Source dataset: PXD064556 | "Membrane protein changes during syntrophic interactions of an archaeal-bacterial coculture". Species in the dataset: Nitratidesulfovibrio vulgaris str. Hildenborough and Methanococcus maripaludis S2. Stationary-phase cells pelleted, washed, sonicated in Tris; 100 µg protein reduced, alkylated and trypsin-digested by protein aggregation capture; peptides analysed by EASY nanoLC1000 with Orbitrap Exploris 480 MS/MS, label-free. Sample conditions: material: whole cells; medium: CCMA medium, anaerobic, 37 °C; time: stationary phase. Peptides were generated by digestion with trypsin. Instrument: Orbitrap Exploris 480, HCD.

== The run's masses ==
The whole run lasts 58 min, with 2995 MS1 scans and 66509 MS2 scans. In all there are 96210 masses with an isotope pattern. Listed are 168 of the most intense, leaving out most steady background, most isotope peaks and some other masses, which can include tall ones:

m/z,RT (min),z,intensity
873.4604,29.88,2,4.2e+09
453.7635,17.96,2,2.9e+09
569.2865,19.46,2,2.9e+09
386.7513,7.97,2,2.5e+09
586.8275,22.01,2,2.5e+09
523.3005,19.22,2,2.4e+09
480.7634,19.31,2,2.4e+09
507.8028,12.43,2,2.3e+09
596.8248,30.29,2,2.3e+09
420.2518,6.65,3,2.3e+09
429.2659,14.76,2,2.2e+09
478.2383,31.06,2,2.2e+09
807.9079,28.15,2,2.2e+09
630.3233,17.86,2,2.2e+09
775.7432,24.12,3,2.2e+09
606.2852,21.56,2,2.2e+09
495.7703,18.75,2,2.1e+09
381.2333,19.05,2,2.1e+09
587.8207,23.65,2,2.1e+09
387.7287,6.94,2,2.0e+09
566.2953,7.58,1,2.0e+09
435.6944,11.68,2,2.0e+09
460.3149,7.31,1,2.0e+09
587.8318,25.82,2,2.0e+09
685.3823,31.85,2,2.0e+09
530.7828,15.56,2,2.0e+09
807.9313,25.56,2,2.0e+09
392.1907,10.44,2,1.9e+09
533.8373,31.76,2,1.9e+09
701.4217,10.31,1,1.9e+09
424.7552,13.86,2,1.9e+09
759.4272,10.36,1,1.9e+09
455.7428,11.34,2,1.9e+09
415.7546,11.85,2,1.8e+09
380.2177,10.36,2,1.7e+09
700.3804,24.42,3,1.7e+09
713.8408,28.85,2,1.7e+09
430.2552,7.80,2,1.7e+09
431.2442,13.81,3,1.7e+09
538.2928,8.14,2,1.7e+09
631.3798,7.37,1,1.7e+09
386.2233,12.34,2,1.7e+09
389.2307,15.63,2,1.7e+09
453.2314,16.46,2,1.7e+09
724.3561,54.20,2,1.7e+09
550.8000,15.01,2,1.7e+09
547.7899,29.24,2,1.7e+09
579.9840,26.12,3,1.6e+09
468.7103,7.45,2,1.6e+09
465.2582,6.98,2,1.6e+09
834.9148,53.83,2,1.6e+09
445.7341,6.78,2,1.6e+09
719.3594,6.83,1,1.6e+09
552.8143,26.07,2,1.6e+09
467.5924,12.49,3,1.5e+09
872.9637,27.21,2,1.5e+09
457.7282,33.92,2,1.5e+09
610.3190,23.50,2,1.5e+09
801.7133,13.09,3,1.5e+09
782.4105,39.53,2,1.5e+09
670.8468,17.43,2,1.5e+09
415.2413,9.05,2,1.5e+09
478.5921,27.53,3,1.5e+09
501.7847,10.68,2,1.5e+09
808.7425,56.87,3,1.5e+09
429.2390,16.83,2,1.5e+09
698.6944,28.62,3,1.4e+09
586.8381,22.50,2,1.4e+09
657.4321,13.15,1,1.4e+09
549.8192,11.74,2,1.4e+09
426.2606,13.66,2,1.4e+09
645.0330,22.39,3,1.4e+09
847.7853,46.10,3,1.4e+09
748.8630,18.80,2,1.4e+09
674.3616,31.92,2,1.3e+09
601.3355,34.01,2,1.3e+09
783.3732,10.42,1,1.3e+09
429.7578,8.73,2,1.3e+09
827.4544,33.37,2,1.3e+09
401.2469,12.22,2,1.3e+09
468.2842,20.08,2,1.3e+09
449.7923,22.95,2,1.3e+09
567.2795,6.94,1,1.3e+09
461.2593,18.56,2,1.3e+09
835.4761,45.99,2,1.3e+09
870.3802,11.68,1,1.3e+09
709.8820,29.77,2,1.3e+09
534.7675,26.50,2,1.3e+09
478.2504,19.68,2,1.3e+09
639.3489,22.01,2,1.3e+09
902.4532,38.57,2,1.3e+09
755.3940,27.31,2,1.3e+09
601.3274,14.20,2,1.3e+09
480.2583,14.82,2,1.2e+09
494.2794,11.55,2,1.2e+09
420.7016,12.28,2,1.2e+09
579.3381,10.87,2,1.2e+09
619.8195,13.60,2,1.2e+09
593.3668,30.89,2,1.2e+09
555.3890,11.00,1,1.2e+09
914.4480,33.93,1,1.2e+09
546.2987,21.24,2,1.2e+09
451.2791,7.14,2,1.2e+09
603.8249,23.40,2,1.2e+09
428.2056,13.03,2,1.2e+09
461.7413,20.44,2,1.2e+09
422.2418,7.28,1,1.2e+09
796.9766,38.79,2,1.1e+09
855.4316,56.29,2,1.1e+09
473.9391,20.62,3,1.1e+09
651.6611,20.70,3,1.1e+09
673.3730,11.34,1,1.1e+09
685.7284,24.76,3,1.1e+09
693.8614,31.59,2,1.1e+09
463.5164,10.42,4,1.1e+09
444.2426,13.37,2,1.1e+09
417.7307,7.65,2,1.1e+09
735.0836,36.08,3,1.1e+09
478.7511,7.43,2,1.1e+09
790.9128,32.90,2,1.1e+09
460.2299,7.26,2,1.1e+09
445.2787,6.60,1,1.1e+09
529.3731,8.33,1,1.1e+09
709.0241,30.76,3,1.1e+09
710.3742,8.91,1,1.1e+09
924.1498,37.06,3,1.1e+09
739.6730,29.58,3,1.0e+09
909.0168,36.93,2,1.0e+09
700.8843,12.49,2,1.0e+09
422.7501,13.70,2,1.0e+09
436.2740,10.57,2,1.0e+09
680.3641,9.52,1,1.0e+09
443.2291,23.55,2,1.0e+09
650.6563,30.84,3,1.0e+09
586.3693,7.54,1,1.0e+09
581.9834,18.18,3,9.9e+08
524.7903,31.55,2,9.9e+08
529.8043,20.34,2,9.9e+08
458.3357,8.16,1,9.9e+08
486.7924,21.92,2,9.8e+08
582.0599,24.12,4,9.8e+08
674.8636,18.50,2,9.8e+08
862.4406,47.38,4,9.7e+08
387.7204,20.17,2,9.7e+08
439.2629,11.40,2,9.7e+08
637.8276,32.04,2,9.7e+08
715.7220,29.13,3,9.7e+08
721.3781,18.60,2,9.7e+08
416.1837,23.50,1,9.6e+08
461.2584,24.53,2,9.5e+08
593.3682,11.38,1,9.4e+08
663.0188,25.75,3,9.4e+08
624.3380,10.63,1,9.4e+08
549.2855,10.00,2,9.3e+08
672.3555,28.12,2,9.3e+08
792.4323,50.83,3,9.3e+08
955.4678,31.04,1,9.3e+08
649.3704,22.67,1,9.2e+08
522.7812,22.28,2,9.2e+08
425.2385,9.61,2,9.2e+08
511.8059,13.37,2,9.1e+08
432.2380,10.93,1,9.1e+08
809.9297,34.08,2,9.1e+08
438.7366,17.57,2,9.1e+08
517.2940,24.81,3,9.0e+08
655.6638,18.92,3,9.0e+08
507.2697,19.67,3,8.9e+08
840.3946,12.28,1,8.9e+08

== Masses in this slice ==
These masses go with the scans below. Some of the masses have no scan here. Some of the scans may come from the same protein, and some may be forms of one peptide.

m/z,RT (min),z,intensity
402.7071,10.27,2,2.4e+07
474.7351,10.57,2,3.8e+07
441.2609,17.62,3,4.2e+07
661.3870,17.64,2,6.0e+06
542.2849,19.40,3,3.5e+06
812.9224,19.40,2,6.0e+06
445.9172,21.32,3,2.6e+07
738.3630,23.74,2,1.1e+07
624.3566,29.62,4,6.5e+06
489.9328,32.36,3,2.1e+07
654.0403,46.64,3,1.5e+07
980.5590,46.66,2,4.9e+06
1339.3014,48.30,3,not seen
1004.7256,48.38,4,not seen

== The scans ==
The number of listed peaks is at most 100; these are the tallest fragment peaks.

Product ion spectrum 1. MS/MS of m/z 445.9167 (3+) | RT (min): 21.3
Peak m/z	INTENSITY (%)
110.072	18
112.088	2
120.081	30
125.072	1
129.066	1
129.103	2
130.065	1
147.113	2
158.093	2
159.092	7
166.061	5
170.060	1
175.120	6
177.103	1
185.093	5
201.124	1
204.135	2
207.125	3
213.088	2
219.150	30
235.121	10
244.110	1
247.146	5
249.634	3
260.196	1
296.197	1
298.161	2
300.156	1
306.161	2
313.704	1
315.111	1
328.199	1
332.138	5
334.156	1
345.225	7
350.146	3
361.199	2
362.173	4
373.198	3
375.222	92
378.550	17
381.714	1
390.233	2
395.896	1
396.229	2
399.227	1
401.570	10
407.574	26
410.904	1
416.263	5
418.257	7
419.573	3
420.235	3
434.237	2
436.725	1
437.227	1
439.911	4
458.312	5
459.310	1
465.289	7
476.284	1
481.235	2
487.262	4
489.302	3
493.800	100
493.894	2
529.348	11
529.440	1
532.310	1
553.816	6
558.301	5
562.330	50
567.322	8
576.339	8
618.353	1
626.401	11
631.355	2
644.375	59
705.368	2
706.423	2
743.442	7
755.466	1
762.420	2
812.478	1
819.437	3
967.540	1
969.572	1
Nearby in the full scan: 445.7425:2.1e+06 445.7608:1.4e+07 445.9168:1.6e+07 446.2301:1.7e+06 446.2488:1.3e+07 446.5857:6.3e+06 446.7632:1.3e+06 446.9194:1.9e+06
Peak assignments: {"175.120": "y1", "345.225": "y3", "416.263": "y4", "529.348": "y5", "626.401": "y6", "313.704": "y6 2+", "465.289": "y8 2+", "493.800": "y9 2+", "562.330": "y10 2+", "375.222": "y10 3+", "407.574": "y11 3+", "213.088": "b2", "350.146": "b3", "158.093": "y1-NH3", "328.199": "y3-NH3", "969.572": "y9-NH3", "553.816": "y10-NH3 2+", "332.138": "b3-H2O", "185.093": "a2", "439.911": "p-H2O 3+", "207.125": "int(PH-CO)", "235.121": "int(PH)", "361.199": "int(GFR)", "110.072": "imm(H)", "112.088": "imm(R-NH3)", "120.081": "imm(F)"}
Sequence: DPHGFRPLALGR
Probability: 99%
Looks chimeric with: FVDAIVAR/2 at m/z 445.76, with b2 247.146, b3 362.173, y4 458.312, y6 644.375, y7 743.442

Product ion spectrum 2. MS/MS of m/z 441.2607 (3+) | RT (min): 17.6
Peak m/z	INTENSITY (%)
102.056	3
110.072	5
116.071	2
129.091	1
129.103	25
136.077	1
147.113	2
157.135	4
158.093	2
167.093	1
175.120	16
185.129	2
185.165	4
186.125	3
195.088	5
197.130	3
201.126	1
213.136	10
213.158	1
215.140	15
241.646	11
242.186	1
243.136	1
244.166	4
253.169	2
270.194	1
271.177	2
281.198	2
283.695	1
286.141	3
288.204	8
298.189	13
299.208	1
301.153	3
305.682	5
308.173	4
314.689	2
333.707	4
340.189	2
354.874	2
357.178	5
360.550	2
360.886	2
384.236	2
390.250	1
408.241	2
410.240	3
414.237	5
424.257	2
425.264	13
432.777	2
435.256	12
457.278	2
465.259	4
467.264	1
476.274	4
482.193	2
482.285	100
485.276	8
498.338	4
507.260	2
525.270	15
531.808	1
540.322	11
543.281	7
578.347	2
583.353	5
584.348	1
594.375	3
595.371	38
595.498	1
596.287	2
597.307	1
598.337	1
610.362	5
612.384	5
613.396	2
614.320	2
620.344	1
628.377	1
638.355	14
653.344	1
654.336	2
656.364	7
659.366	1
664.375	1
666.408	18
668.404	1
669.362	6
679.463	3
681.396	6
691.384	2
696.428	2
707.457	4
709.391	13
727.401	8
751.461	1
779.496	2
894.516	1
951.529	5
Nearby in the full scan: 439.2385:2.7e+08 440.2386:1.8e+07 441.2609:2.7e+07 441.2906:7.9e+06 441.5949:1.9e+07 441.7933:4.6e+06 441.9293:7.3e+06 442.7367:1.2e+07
Peak assignments: {"175.120": "y1", "288.204": "y2", "425.264": "y3", "213.136": "y3 2+", "482.285": "y4", "241.646": "y4 2+", "595.371": "y5", "298.189": "y5 2+", "666.408": "y6", "333.707": "y6 2+", "779.496": "y7", "390.250": "y7 2+", "894.516": "y8", "476.274": "y9 2+", "540.322": "y10 2+", "360.550": "y10 3+", "243.136": "b2", "543.281": "b5", "656.364": "b6", "727.401": "b7", "158.093": "y1-NH3", "271.177": "y2-NH3", "408.241": "y3-NH3", "465.259": "y4-NH3", "578.347": "y5-NH3", "531.808": "y10-NH3 2+", "410.240": "b4-H2O", "525.270": "b5-H2O", "638.355": "b6-H2O", "709.391": "b7-H2O", "102.056": "a1", "215.140": "a2", "435.256": "p-H2O 3+", "157.135": "int(IA-CO)", "167.093": "int(GH-CO)", "185.129": "int(IA)", "186.125": "int(KG)", "195.088": "int(GH)", "242.186": "int(LK)", "286.141": "int(GDI)", "299.208": "int(LKG)", "301.153": "int(KGD)", "308.173": "int(IGH)", "357.178": "int(GDIA)", "414.237": "int(LKGD)", "110.072": "imm(H)", "360.886": "y10 3+ isotope"}
Sequence: ELKGDIAIGHIR
Probability: 99%
Looks chimeric with: LRNPLLR/2 at m/z 441.29, with b2 270.194, b3 384.236, y4 498.338, b5 594.375, y5 612.384, b6 707.457

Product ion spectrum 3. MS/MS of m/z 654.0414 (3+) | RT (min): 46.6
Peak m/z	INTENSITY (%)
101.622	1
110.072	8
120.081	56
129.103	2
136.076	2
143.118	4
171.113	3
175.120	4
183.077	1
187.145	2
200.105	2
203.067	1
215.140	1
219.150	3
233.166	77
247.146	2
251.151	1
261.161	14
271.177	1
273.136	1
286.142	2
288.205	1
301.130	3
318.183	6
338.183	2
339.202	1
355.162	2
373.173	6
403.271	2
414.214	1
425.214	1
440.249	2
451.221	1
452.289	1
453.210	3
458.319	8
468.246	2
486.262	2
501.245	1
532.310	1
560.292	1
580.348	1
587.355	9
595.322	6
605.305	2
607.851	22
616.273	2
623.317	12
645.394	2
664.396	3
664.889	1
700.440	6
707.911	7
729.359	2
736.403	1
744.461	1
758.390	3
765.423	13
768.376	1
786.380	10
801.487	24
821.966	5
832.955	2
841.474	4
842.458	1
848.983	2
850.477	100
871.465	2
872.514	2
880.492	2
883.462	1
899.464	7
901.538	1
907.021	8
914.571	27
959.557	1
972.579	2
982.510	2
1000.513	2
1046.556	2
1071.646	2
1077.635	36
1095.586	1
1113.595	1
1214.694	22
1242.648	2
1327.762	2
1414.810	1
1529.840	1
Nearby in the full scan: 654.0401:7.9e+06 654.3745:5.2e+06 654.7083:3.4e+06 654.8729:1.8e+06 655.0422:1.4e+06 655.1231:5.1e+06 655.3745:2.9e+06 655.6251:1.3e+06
Peak assignments: {"175.120": "y1", "288.205": "y2", "587.355": "y5", "700.440": "y6", "801.487": "y7", "914.571": "y8", "1077.635": "y9", "1214.694": "y10", "607.851": "y10 2+", "664.396": "y11 2+", "1414.810": "y12", "707.911": "y12 2+", "1529.840": "y13", "765.423": "y13 2+", "821.966": "y14 2+", "850.477": "y15 2+", "907.021": "y16 2+", "261.161": "b2", "318.183": "b3", "271.177": "y2-NH3", "841.474": "y15-H2O 2+", "1242.648": "b11-H2O", "233.166": "a2", "143.118": "int(IG-CO)", "171.113": "int(IG)", "187.145": "int(IT-CO)", "203.067": "int(DS)", "215.140": "int(IT)", "251.151": "int(LH)", "273.136": "int(HY-CO)", "286.142": "int(GID)", "301.130": "int(HY)", "338.183": "int(SLH)", "373.173": "int(GIDS)", "414.214": "int(LHY)", "453.210": "int(DSLH)", "501.245": "int(SLHY)", "110.072": "imm(H)", "120.081": "imm(F)", "136.076": "imm(Y)"}
Sequence: FIGIDSLHYITIEGLLR
Probability: 99%

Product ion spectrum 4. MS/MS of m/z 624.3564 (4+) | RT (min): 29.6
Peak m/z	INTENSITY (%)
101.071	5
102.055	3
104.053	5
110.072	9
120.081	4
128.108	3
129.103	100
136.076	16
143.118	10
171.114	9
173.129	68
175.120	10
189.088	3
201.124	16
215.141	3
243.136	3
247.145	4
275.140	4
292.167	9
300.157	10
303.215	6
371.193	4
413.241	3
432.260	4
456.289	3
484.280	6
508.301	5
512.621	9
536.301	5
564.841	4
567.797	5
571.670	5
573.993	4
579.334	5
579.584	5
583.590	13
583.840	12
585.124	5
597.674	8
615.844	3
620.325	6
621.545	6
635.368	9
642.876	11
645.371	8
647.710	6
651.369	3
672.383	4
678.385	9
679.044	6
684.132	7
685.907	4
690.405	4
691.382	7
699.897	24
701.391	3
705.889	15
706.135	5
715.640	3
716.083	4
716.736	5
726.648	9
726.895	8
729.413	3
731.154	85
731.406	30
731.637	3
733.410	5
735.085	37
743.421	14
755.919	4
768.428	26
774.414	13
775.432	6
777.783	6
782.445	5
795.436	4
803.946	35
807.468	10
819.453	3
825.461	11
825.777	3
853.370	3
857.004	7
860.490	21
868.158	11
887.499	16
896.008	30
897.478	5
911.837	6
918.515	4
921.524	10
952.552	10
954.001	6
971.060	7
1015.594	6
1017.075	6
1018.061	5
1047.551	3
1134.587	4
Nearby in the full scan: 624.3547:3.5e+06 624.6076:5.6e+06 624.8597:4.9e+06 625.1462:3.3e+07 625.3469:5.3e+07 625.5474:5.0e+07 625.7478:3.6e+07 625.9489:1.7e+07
Peak assignments: {"175.120": "y1", "642.876": "y11 2+", "699.897": "y12 2+", "768.428": "y13 2+", "512.621": "y13 3+", "803.946": "y14 2+", "536.301": "y14 3+", "860.490": "y15 2+", "573.993": "y15 3+", "896.008": "y16 2+", "597.674": "y16 3+", "952.552": "y17 2+", "635.368": "y17 3+", "1017.075": "y18 2+", "678.385": "y18 3+", "716.083": "y19 3+", "735.085": "y20 3+", "777.783": "y21 3+", "583.590": "y21 4+", "292.167": "b2", "775.432": "b7", "691.382": "y12-NH3 2+", "795.436": "y14-NH3 2+", "887.499": "y16-NH3 2+", "275.140": "b2-NH3", "300.157": "int(GLE)", "413.241": "int(GLEI)", "102.055": "imm(E)", "110.072": "imm(H)", "136.076": "imm(Y)", "583.840": "y21 4+ isotope"}
Sequence: YKGLEIAIAHNGNLVNTLELRR
Probability: 99%

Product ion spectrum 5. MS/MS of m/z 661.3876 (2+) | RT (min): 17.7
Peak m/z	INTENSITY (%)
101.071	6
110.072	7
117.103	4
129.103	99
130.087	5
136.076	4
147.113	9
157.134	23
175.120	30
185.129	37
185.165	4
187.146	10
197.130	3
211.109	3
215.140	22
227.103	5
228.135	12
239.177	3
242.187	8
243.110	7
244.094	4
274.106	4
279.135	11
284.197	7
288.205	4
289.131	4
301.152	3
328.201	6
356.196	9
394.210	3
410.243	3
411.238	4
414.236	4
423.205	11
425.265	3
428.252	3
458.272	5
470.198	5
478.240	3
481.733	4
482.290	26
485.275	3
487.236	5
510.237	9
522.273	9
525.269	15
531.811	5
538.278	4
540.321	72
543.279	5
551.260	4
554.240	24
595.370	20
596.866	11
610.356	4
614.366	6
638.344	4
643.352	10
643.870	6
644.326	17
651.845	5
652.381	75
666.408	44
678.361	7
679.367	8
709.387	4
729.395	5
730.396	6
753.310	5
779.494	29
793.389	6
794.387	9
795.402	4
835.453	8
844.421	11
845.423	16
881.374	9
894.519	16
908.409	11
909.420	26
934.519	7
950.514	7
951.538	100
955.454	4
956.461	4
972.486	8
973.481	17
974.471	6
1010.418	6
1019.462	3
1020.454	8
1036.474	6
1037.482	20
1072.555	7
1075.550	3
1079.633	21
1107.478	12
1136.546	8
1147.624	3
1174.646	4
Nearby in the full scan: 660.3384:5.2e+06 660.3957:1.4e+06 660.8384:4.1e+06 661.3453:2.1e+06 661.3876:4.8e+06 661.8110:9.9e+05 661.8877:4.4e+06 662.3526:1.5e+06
Same neutral mass as scan 2, in a different charge state and at about the same time. Shared peaks include that scan's y2, y3, y4, y5, y6, y7, y8 and y10 2+.
Peak assignments: {"175.120": "y1", "288.205": "y2", "425.265": "y3", "482.290": "y4", "595.370": "y5", "666.408": "y6", "779.494": "y7", "894.519": "y8", "951.538": "y9", "1079.633": "y10", "540.321": "y10 2+", "596.866": "y11 2+", "428.252": "b4", "543.279": "b5", "934.519": "y9-NH3", "531.811": "y10-NH3 2+", "410.243": "b4-H2O", "525.269": "b5-H2O", "709.387": "b7-H2O", "215.140": "a2", "652.381": "p-H2O 2+", "242.187": "int(LK)", "301.152": "int(KGD)", "414.236": "int(LKGD)", "110.072": "imm(H)"}
Sequence: ELKGDIAIGHIR
Probability: 99%
Looks chimeric with: ALVQDDGVVTM(+15.99)R/2 at m/z 660.34, with b2 185.129, b3 284.197, y3 423.205, y4 522.273, y6 678.361, y7 793.389, y9 1036.474

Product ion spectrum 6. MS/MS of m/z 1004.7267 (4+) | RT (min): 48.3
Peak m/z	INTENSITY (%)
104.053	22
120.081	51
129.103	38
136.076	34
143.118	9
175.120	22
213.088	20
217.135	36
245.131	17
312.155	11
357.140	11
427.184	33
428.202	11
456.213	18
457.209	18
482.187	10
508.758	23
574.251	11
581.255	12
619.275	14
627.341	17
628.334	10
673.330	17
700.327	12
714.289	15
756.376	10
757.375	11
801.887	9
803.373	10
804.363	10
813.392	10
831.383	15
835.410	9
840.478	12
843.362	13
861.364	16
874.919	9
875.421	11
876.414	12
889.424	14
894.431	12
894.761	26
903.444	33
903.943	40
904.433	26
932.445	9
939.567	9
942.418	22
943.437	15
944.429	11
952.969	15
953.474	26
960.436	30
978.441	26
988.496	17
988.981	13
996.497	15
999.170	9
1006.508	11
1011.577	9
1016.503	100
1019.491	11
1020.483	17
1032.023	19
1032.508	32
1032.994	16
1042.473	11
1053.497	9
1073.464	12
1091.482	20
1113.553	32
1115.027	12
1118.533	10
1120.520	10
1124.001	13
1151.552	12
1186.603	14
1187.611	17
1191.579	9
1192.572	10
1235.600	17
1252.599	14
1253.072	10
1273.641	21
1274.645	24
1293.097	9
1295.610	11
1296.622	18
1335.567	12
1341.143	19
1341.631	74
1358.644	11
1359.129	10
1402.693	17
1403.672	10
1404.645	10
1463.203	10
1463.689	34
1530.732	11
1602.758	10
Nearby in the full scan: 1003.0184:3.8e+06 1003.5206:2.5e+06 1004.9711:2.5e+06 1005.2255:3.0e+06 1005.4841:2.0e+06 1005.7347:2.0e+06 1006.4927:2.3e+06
Peak assignments: {"175.120": "y1", "627.341": "y5", "756.376": "y6", "1016.503": "y8", "508.758": "y8 2+", "1186.603": "y10", "1273.641": "y11", "1402.693": "y12", "1530.732": "y13", "874.919": "y15 2+", "903.444": "y16 2+", "952.969": "y17 2+", "988.496": "y18 2+", "1032.023": "y19 2+", "1113.553": "y20 2+", "1191.579": "y22 2+", "1341.143": "y25 2+", "894.431": "y25 3+", "943.437": "y26 3+", "1463.203": "y27 2+", "1019.491": "y28 3+", "714.289": "b7", "861.364": "b8", "960.436": "b9", "1091.482": "b10", "1335.567": "b12", "482.187": "b5-H2O", "581.255": "b6-H2O", "843.362": "b8-H2O", "942.418": "b9-H2O", "1073.464": "b10-H2O", "932.445": "a9", "312.155": "int(PDV)", "357.140": "int(PDSG)", "427.184": "int(PDVD)", "456.213": "int(PDSGV)", "457.209": "int(PFPD)", "574.251": "int(PDVDF)", "619.275": "int(PDSGVY)", "104.053": "imm(M)", "120.081": "imm(F)", "136.076": "imm(Y)", "875.421": "y15 2+ isotope", "894.761": "y25 3+ isotope", "903.943": "y16 2+ isotope", "953.474": "y17 2+ isotope", "1187.611": "y10 isotope", "1274.645": "y11 isotope"}
Sequence: ESAPDVDFVMPFPDSGVYSAVGFAQESGLPYEHAMIR
Probability: 99%

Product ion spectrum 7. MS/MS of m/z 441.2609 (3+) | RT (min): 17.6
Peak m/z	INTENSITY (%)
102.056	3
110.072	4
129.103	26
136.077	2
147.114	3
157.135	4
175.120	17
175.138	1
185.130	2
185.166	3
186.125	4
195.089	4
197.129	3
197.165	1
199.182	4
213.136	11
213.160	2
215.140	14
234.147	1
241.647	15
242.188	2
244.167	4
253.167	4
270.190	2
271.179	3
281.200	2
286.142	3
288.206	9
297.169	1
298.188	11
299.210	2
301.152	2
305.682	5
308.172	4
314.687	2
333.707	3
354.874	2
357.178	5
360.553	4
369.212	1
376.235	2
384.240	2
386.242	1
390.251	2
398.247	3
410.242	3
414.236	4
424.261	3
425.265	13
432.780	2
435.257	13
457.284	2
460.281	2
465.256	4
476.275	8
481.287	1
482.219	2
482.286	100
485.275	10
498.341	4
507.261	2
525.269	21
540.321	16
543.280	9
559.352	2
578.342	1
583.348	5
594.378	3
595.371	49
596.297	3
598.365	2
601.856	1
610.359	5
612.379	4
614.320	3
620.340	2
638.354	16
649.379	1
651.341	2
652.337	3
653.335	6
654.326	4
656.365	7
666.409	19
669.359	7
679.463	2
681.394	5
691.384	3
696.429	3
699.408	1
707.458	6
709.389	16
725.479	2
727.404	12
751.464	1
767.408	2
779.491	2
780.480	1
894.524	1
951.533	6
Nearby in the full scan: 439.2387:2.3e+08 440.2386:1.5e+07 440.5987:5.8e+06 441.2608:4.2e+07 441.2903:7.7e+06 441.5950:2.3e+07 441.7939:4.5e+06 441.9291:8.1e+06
The same neutral mass as scan 5, in a different charge state and at about the same time. The peaks in common include scan 5's y3, y4, y5, y6, y7, y8, y9 and y10 2+.
Peak assignments: {"175.120": "y1", "288.206": "y2", "425.265": "y3", "213.136": "y3 2+", "482.286": "y4", "241.647": "y4 2+", "595.371": "y5", "298.188": "y5 2+", "666.409": "y6", "333.707": "y6 2+", "779.491": "y7", "390.251": "y7 2+", "894.524": "y8", "951.533": "y9", "476.275": "y9 2+", "540.321": "y10 2+", "360.553": "y10 3+", "398.247": "y11 3+", "543.280": "b5", "656.365": "b6", "727.404": "b7", "271.179": "y2-NH3", "465.256": "y4-NH3", "578.342": "y5-NH3", "649.379": "y6-NH3", "410.242": "b4-H2O", "525.269": "b5-H2O", "638.354": "b6-H2O", "709.389": "b7-H2O", "102.056": "a1", "215.140": "a2", "699.408": "a7", "435.257": "p-H2O 3+", "157.135": "int(IA-CO)", "185.130": "int(IA)", "186.125": "int(KG)", "195.089": "int(GH)", "242.188": "int(LK)", "286.142": "int(GDI)", "299.210": "int(LKG)", "301.152": "int(KGD)", "308.172": "int(IGH)", "357.178": "int(GDIA)", "414.236": "int(LKGD)", "110.072": "imm(H)"}
Sequence: ELKGDIAIGHIR
Probability: 99%
Looks chimeric with: LRNPLLR/2 at m/z 441.29, with b3 384.240, b4 481.287, y4 498.341, b5 594.378, b6 707.458

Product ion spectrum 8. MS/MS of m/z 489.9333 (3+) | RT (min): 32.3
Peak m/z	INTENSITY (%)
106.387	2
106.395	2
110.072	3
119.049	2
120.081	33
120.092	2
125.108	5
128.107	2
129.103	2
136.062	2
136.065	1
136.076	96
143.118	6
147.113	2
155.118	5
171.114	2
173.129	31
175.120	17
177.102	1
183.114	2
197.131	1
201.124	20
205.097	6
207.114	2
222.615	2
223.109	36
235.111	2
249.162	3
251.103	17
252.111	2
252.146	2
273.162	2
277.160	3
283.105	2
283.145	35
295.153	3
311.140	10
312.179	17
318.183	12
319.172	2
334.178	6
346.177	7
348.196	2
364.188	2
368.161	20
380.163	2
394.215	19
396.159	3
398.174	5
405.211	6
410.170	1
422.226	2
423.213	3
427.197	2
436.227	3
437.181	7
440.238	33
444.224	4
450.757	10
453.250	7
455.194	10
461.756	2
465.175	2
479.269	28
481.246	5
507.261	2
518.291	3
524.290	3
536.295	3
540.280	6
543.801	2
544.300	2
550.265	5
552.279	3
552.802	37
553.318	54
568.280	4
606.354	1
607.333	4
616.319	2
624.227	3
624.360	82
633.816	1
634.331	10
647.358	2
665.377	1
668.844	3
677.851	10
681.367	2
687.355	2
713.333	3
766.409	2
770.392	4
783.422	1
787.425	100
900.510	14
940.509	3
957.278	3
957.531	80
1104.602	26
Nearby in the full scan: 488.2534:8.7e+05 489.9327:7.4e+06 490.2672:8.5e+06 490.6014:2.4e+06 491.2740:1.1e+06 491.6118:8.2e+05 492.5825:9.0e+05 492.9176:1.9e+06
Peak assignments: {"175.120": "y1", "312.179": "y2", "440.238": "y3", "553.318": "y4", "624.360": "y5", "787.425": "y6", "394.215": "y6 2+", "900.510": "y7", "450.757": "y7 2+", "957.531": "y8", "479.269": "y8 2+", "1104.602": "y9", "552.802": "y9 2+", "634.331": "y10 2+", "677.851": "y11 2+", "201.124": "b2", "364.188": "b3", "568.280": "b5", "681.367": "b6", "295.153": "y2-NH3", "422.226": "y3-H2O", "423.213": "y3-NH3", "536.295": "y4-NH3", "607.333": "y5-NH3", "770.392": "y6-NH3", "940.509": "y8-NH3", "668.844": "y11-H2O 2+", "183.114": "b2-H2O", "346.177": "b3-H2O", "550.265": "b5-H2O", "173.129": "a2", "540.280": "a5", "143.118": "int(GL-CO)", "171.114": "int(GL)", "177.102": "int(FG-CO)", "205.097": "int(FG)", "207.114": "int(YA-CO)", "223.109": "int(SY-CO)", "235.111": "int(YA)", "251.103": "int(SY)", "283.145": "int(YF-CO)", "311.140": "int(YF)", "318.183": "int(FGL)", "334.178": "int(GLY)", "348.196": "int(LYA)", "368.161": "int(YFG)", "380.163": "int(SYF-H2O)", "398.174": "int(SYF)", "455.194": "int(SYFG)", "481.246": "int(YFGL)", "110.072": "imm(H)", "120.081": "imm(F)", "136.076": "imm(Y)"}
Sequence: LSYFGLYALQHR
Probability: 99%

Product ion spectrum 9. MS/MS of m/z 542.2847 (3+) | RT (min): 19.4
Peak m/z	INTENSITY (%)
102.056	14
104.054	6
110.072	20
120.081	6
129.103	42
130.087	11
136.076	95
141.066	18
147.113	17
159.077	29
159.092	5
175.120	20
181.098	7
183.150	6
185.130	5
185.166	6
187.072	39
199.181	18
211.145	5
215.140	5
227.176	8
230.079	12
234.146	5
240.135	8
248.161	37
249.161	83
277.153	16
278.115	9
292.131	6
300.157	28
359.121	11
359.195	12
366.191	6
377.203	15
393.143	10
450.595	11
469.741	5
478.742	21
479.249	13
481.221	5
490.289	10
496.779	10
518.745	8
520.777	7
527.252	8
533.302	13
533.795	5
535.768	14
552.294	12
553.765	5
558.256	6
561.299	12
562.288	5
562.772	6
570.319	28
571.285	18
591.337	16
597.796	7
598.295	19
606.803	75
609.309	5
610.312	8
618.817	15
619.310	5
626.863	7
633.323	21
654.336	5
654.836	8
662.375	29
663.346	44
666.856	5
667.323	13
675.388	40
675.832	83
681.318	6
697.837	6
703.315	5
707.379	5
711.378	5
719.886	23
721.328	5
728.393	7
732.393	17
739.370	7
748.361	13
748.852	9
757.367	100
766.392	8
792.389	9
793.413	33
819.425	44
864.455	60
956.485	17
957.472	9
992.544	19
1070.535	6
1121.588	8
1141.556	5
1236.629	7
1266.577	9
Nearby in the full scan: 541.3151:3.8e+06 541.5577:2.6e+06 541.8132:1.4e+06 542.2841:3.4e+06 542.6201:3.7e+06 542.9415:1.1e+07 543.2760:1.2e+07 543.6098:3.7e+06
Peak assignments: {"175.120": "y1", "633.323": "y5", "732.393": "y6", "819.425": "y7", "956.485": "y8", "478.742": "y8 2+", "1070.535": "y9", "535.768": "y9 2+", "1141.556": "y10", "571.285": "y10 2+", "606.803": "y11 2+", "663.346": "y12 2+", "719.886": "y13 2+", "187.072": "b2", "300.157": "b3", "469.741": "y8-H2O 2+", "527.252": "y9-NH3 2+", "562.772": "y10-NH3 2+", "597.796": "y11-H2O 2+", "598.295": "y11-NH3 2+", "654.336": "y12-H2O 2+", "654.836": "y12-NH3 2+", "711.378": "y13-NH3 2+", "159.077": "a2", "102.056": "imm(E)", "110.072": "imm(H)"}
Sequence: GELIAANHSVSEIER
Probability: 99%
Looks chimeric with: IYNDEKAMATIETK/3 at m/z 542.94, with y1 147.113, y2 248.161, b2 277.153, y3 377.203, y4 490.289, y5 591.337, y6 662.375, y7 793.413, y8 864.455, y9 992.544, y10 1121.588

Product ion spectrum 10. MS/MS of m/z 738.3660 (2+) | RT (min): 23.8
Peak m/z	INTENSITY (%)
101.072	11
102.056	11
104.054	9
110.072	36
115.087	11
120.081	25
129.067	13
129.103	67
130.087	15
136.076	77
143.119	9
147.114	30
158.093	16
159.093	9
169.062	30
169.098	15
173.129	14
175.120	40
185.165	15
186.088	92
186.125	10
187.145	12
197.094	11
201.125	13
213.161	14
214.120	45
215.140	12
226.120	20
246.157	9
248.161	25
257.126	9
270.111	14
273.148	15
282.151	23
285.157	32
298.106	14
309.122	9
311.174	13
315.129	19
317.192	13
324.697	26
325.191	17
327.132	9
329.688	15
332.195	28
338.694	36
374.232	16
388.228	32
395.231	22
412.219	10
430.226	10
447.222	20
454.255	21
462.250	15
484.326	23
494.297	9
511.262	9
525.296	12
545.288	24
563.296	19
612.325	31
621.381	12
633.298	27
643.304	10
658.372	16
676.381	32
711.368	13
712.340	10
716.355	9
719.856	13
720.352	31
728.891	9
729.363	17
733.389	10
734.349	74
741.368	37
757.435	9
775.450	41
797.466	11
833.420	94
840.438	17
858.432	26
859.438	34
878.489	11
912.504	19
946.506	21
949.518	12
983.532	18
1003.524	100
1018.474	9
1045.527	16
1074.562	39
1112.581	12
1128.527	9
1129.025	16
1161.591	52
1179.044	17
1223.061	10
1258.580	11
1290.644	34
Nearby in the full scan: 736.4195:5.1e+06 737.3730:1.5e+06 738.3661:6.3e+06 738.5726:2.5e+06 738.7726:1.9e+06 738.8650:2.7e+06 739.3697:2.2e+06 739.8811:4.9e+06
Peak assignments: {"147.114": "y1", "332.195": "y3", "447.222": "y4", "633.298": "y5", "734.349": "y6", "833.420": "y7", "946.506": "y8", "1003.524": "y9", "1074.562": "y10", "1161.591": "y11", "1290.644": "y12", "186.088": "b2", "315.129": "b3", "643.304": "b7", "129.103": "y1-H2O", "130.087": "y1-NH3", "169.062": "b2-NH3", "298.106": "b3-NH3", "158.093": "a2", "729.363": "p-H2O 2+", "101.072": "imm(Q)", "102.056": "imm(E)", "159.093": "imm(W)"}
Sequence: GQESAGIVTWDGQK
Probability: 99%

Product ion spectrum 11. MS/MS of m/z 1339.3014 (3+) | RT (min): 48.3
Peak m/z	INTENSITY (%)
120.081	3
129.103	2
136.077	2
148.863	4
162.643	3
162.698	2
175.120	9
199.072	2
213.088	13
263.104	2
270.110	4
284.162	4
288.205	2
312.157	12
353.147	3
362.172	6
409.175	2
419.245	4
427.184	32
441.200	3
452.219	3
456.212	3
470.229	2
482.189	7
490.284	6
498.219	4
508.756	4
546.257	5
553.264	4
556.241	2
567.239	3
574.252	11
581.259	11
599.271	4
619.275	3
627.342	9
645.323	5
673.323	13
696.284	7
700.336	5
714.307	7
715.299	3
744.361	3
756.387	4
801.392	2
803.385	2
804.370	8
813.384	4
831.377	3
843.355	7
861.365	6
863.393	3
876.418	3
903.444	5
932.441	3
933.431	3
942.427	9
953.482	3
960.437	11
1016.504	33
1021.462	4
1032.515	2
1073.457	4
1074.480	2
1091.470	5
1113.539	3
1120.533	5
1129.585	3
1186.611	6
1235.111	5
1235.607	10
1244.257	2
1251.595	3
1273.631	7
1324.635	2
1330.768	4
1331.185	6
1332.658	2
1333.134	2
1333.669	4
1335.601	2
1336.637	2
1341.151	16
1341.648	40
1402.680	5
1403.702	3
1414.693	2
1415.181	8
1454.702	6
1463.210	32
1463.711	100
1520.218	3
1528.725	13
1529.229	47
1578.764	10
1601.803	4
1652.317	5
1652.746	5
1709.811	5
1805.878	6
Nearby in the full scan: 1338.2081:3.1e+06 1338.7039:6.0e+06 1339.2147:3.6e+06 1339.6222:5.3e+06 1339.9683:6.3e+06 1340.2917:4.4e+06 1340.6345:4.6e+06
Same neutral mass as scan 6, in a different charge state and at about the same time. The peaks in common include scan 6's y8 2+, y10, y11, y12, y16 2+, y20 2+, y25 2+ and y27 2+.
Peak assignments: {"175.120": "y1", "288.205": "y2", "419.245": "y3", "490.284": "y4", "627.342": "y5", "756.387": "y6", "1016.504": "y8", "508.756": "y8 2+", "1129.585": "y9", "1186.611": "y10", "1273.631": "y11", "1402.680": "y12", "1601.803": "y14", "801.392": "y14 2+", "1805.878": "y16", "903.444": "y16 2+", "1113.539": "y20 2+", "1235.111": "y23 2+", "1341.151": "y25 2+", "1414.693": "y26 2+", "1463.210": "y27 2+", "1528.725": "y28 2+", "599.271": "b6", "714.307": "b7", "861.365": "b8", "960.437": "b9", "1091.470": "b10", "1335.601": "b12", "1454.702": "y27-NH3 2+", "1520.218": "y28-NH3 2+", "199.072": "b2-H2O", "270.110": "b3-H2O", "482.189": "b5-H2O", "581.259": "b6-H2O", "696.284": "b7-H2O", "843.355": "b8-H2O", "942.427": "b9-H2O", "1073.457": "b10-H2O", "932.441": "a9", "312.157": "int(PDV)", "362.172": "int(VDF)", "427.184": "int(PDVD)", "456.212": "int(PDSGV)", "574.252": "int(PDVDF)", "619.275": "int(PDSGVY)", "673.323": "int(PDVDFV)", "120.081": "imm(F)", "136.077": "imm(Y)", "1235.607": "y23 2+ isotope", "1341.648": "y25 2+ isotope", "1463.711": "y27 2+ isotope", "1529.229": "y28 2+ isotope"}
Sequence: ESAPDVDFVMPFPDSGVYSAVGFAQESGLPYEHAMIR
Probability: 99%

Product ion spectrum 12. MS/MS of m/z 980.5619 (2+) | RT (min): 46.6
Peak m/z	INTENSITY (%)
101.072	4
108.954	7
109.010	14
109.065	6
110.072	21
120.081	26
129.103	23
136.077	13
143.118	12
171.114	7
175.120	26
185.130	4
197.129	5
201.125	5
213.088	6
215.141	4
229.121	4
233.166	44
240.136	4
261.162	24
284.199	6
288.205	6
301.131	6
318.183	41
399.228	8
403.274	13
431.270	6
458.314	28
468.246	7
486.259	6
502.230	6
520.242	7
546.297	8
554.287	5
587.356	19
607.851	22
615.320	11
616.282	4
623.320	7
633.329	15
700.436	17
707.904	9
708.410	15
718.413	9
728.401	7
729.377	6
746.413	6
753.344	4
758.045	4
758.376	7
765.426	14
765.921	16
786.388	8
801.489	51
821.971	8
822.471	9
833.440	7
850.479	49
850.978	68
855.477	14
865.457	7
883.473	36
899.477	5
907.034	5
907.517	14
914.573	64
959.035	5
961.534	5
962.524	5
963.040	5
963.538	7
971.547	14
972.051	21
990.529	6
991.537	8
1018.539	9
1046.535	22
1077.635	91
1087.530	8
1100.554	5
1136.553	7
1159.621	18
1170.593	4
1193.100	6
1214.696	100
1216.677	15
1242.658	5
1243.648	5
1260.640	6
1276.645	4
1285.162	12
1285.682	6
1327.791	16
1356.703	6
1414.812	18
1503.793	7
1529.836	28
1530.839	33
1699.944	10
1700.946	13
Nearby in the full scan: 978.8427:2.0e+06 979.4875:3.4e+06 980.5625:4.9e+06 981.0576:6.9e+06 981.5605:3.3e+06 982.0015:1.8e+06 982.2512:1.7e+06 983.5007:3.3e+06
Same neutral mass as scan 3, in a different charge state and at about the same time. The peaks in common include scan 3's y10, y10 2+, y12, y12 2+, y13, y13 2+, y14 2+ and y15 2+.
Peak assignments: {"175.120": "y1", "288.205": "y2", "458.314": "y4", "587.356": "y5", "700.436": "y6", "801.489": "y7", "914.573": "y8", "1077.635": "y9", "1214.696": "y10", "607.851": "y10 2+", "1327.791": "y11", "1414.812": "y12", "707.904": "y12 2+", "1529.836": "y13", "765.426": "y13 2+", "821.971": "y14 2+", "1699.944": "y15", "850.479": "y15 2+", "261.162": "b2", "318.183": "b3", "431.270": "b4", "546.297": "b5", "633.329": "b6", "746.413": "b7", "883.473": "b8", "1046.535": "b9", "1159.621": "b10", "615.320": "b6-H2O", "728.401": "b7-H2O", "865.457": "b8-H2O", "1242.658": "b11-H2O", "233.166": "a2", "403.274": "a4", "718.413": "a7", "855.477": "a8", "1018.539": "a9", "971.547": "p-H2O 2+", "972.051": "p-NH3 2+", "143.118": "int(IG-CO)", "171.114": "int(IG)", "197.129": "int(IT-H2O)", "201.125": "int(SL)", "215.141": "int(IT)", "229.121": "int(ID)", "284.199": "int(IGI)", "301.131": "int(HY)", "399.228": "int(IGID)", "110.072": "imm(H)", "120.081": "imm(F)", "136.077": "imm(Y)", "708.410": "y12 2+ isotope", "765.921": "y13 2+ isotope", "822.471": "y14 2+ isotope", "850.978": "y15 2+ isotope", "1530.839": "y13 isotope", "1700.946": "y15 isotope"}
Sequence: FIGIDSLHYITIEGLLR
Probability: 90%

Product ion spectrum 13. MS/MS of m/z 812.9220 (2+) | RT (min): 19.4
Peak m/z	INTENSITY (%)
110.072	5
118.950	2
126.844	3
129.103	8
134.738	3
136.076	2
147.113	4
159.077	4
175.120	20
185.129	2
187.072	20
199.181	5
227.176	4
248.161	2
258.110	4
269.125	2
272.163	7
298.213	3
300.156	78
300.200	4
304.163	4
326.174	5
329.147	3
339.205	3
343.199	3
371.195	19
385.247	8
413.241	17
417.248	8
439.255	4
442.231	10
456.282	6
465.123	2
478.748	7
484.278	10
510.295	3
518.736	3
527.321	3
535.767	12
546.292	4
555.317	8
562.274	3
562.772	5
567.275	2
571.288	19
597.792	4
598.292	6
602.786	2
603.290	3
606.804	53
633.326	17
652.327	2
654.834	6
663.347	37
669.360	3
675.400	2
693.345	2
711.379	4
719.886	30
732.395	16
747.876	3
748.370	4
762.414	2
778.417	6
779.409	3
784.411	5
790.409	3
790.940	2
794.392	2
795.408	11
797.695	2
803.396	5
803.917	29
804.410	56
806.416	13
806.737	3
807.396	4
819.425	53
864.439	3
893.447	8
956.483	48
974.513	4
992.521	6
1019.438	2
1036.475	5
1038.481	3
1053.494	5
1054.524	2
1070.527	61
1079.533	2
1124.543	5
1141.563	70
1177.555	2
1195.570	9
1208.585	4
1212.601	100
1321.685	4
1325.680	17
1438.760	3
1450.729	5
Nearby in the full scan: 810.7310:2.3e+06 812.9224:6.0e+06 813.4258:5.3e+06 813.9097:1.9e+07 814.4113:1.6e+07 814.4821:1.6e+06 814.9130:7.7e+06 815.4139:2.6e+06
The same neutral mass as scan 9, in a different charge state and at about the same time. The peaks in common include scan 9's y8 2+, y9, y9 2+, y10, y10 2+, y11 2+, y12 2+ and y13 2+.
Peak assignments: {"175.120": "y1", "304.163": "y2", "417.248": "y3", "546.292": "y4", "633.326": "y5", "732.395": "y6", "819.425": "y7", "956.483": "y8", "478.748": "y8 2+", "1070.527": "y9", "535.767": "y9 2+", "1141.563": "y10", "571.288": "y10 2+", "1212.601": "y11", "606.804": "y11 2+", "1325.680": "y12", "663.347": "y12 2+", "1438.760": "y13", "719.886": "y13 2+", "784.411": "y14 2+", "187.072": "b2", "300.156": "b3", "413.241": "b4", "484.278": "b5", "555.317": "b6", "669.360": "b7", "806.416": "b8", "893.447": "b9", "992.521": "b10", "1208.585": "b12", "1321.685": "b13", "1450.729": "b14", "1053.494": "y9-NH3", "1124.543": "y10-NH3", "562.274": "y10-H2O 2+", "562.772": "y10-NH3 2+", "1195.570": "y11-NH3", "598.292": "y11-NH3 2+", "654.834": "y12-NH3 2+", "711.379": "y13-NH3 2+", "652.327": "b7-NH3", "974.513": "b10-H2O", "159.077": "a2", "272.163": "a3", "385.247": "a4", "456.282": "a5", "527.321": "a6", "803.917": "p-H2O 2+", "804.410": "p-NH3 2+", "185.129": "int(IA)", "199.181": "int(LI-CO)", "227.176": "int(LI)", "298.213": "int(LIA)", "110.072": "imm(H)"}
Sequence: GELIAANHSVSEIER
Probability: 99%

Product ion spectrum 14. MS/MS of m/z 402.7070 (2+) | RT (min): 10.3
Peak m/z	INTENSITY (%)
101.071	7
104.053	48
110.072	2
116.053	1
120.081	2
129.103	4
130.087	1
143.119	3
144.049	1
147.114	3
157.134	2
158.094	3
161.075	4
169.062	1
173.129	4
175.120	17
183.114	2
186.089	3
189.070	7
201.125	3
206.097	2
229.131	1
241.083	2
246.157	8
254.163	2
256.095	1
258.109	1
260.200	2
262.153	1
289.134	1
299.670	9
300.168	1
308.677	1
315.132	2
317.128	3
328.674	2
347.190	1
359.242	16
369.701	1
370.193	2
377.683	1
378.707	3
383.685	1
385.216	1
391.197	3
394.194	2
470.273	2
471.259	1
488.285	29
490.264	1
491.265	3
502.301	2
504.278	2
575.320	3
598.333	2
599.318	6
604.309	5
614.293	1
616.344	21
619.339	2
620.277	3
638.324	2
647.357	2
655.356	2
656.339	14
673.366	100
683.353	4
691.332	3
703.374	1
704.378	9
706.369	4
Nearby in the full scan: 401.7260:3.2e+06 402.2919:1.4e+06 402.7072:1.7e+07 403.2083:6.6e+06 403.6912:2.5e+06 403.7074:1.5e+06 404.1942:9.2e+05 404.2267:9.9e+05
Peak assignments: {"175.120": "y1", "246.157": "y2", "359.242": "y3", "488.285": "y4", "616.344": "y5", "308.677": "y5 2+", "673.366": "y6", "189.070": "b2", "317.128": "b3", "158.094": "y1-NH3", "229.131": "y2-NH3", "470.273": "y4-H2O", "471.259": "y4-NH3", "598.333": "y5-H2O", "599.318": "y5-NH3", "299.670": "y5-H2O 2+", "655.356": "y6-H2O", "656.339": "y6-NH3", "328.674": "y6-NH3 2+", "161.075": "a2", "289.134": "a3", "394.194": "p-NH3 2+", "186.089": "int(GQ)", "258.109": "int(QE)", "315.132": "int(GQE)", "101.071": "imm(Q)", "104.053": "imm(M)"}
Sequence: MGQELAR
Probability: 99%

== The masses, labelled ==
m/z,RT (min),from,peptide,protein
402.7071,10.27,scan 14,MGQELAR,purF
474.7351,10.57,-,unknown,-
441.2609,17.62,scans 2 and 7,ELKGDIAIGHIR,purF
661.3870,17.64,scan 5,ELKGDIAIGHIR,purF
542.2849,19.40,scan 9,GELIAANHSVSEIER,purF
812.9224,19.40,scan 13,GELIAANHSVSEIER,purF
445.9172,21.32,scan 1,DPHGFRPLALGR,purF
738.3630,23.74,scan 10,GQESAGIVTWDGQK,purF
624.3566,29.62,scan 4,YKGLEIAIAHNGNLVNTLELRR,purF
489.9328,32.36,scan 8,LSYFGLYALQHR,purF
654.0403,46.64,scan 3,FIGIDSLHYITIEGLLR,purF
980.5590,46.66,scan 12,FIGIDSLHYITIEGLLR,purF
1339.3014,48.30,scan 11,ESAPDVDFVMPFPDSGVYSAVGFAQESGLPYEHAMIR,purF
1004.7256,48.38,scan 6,ESAPDVDFVMPFPDSGVYSAVGFAQESGLPYEHAMIR,purF

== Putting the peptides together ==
- Scans 1, 2, 3, 4, 5, 6, 7, 8, 9, 10, 11, 12, 13 and 14: 9 peptides of Amidophosphoribosyltransferase (purF, Q72FQ2, Nitratidesulfovibrio vulgaris). These scans cover residues 20-45, 67-78, 97-118, 179-190, 268-311 and 398-429 of its 462 residues.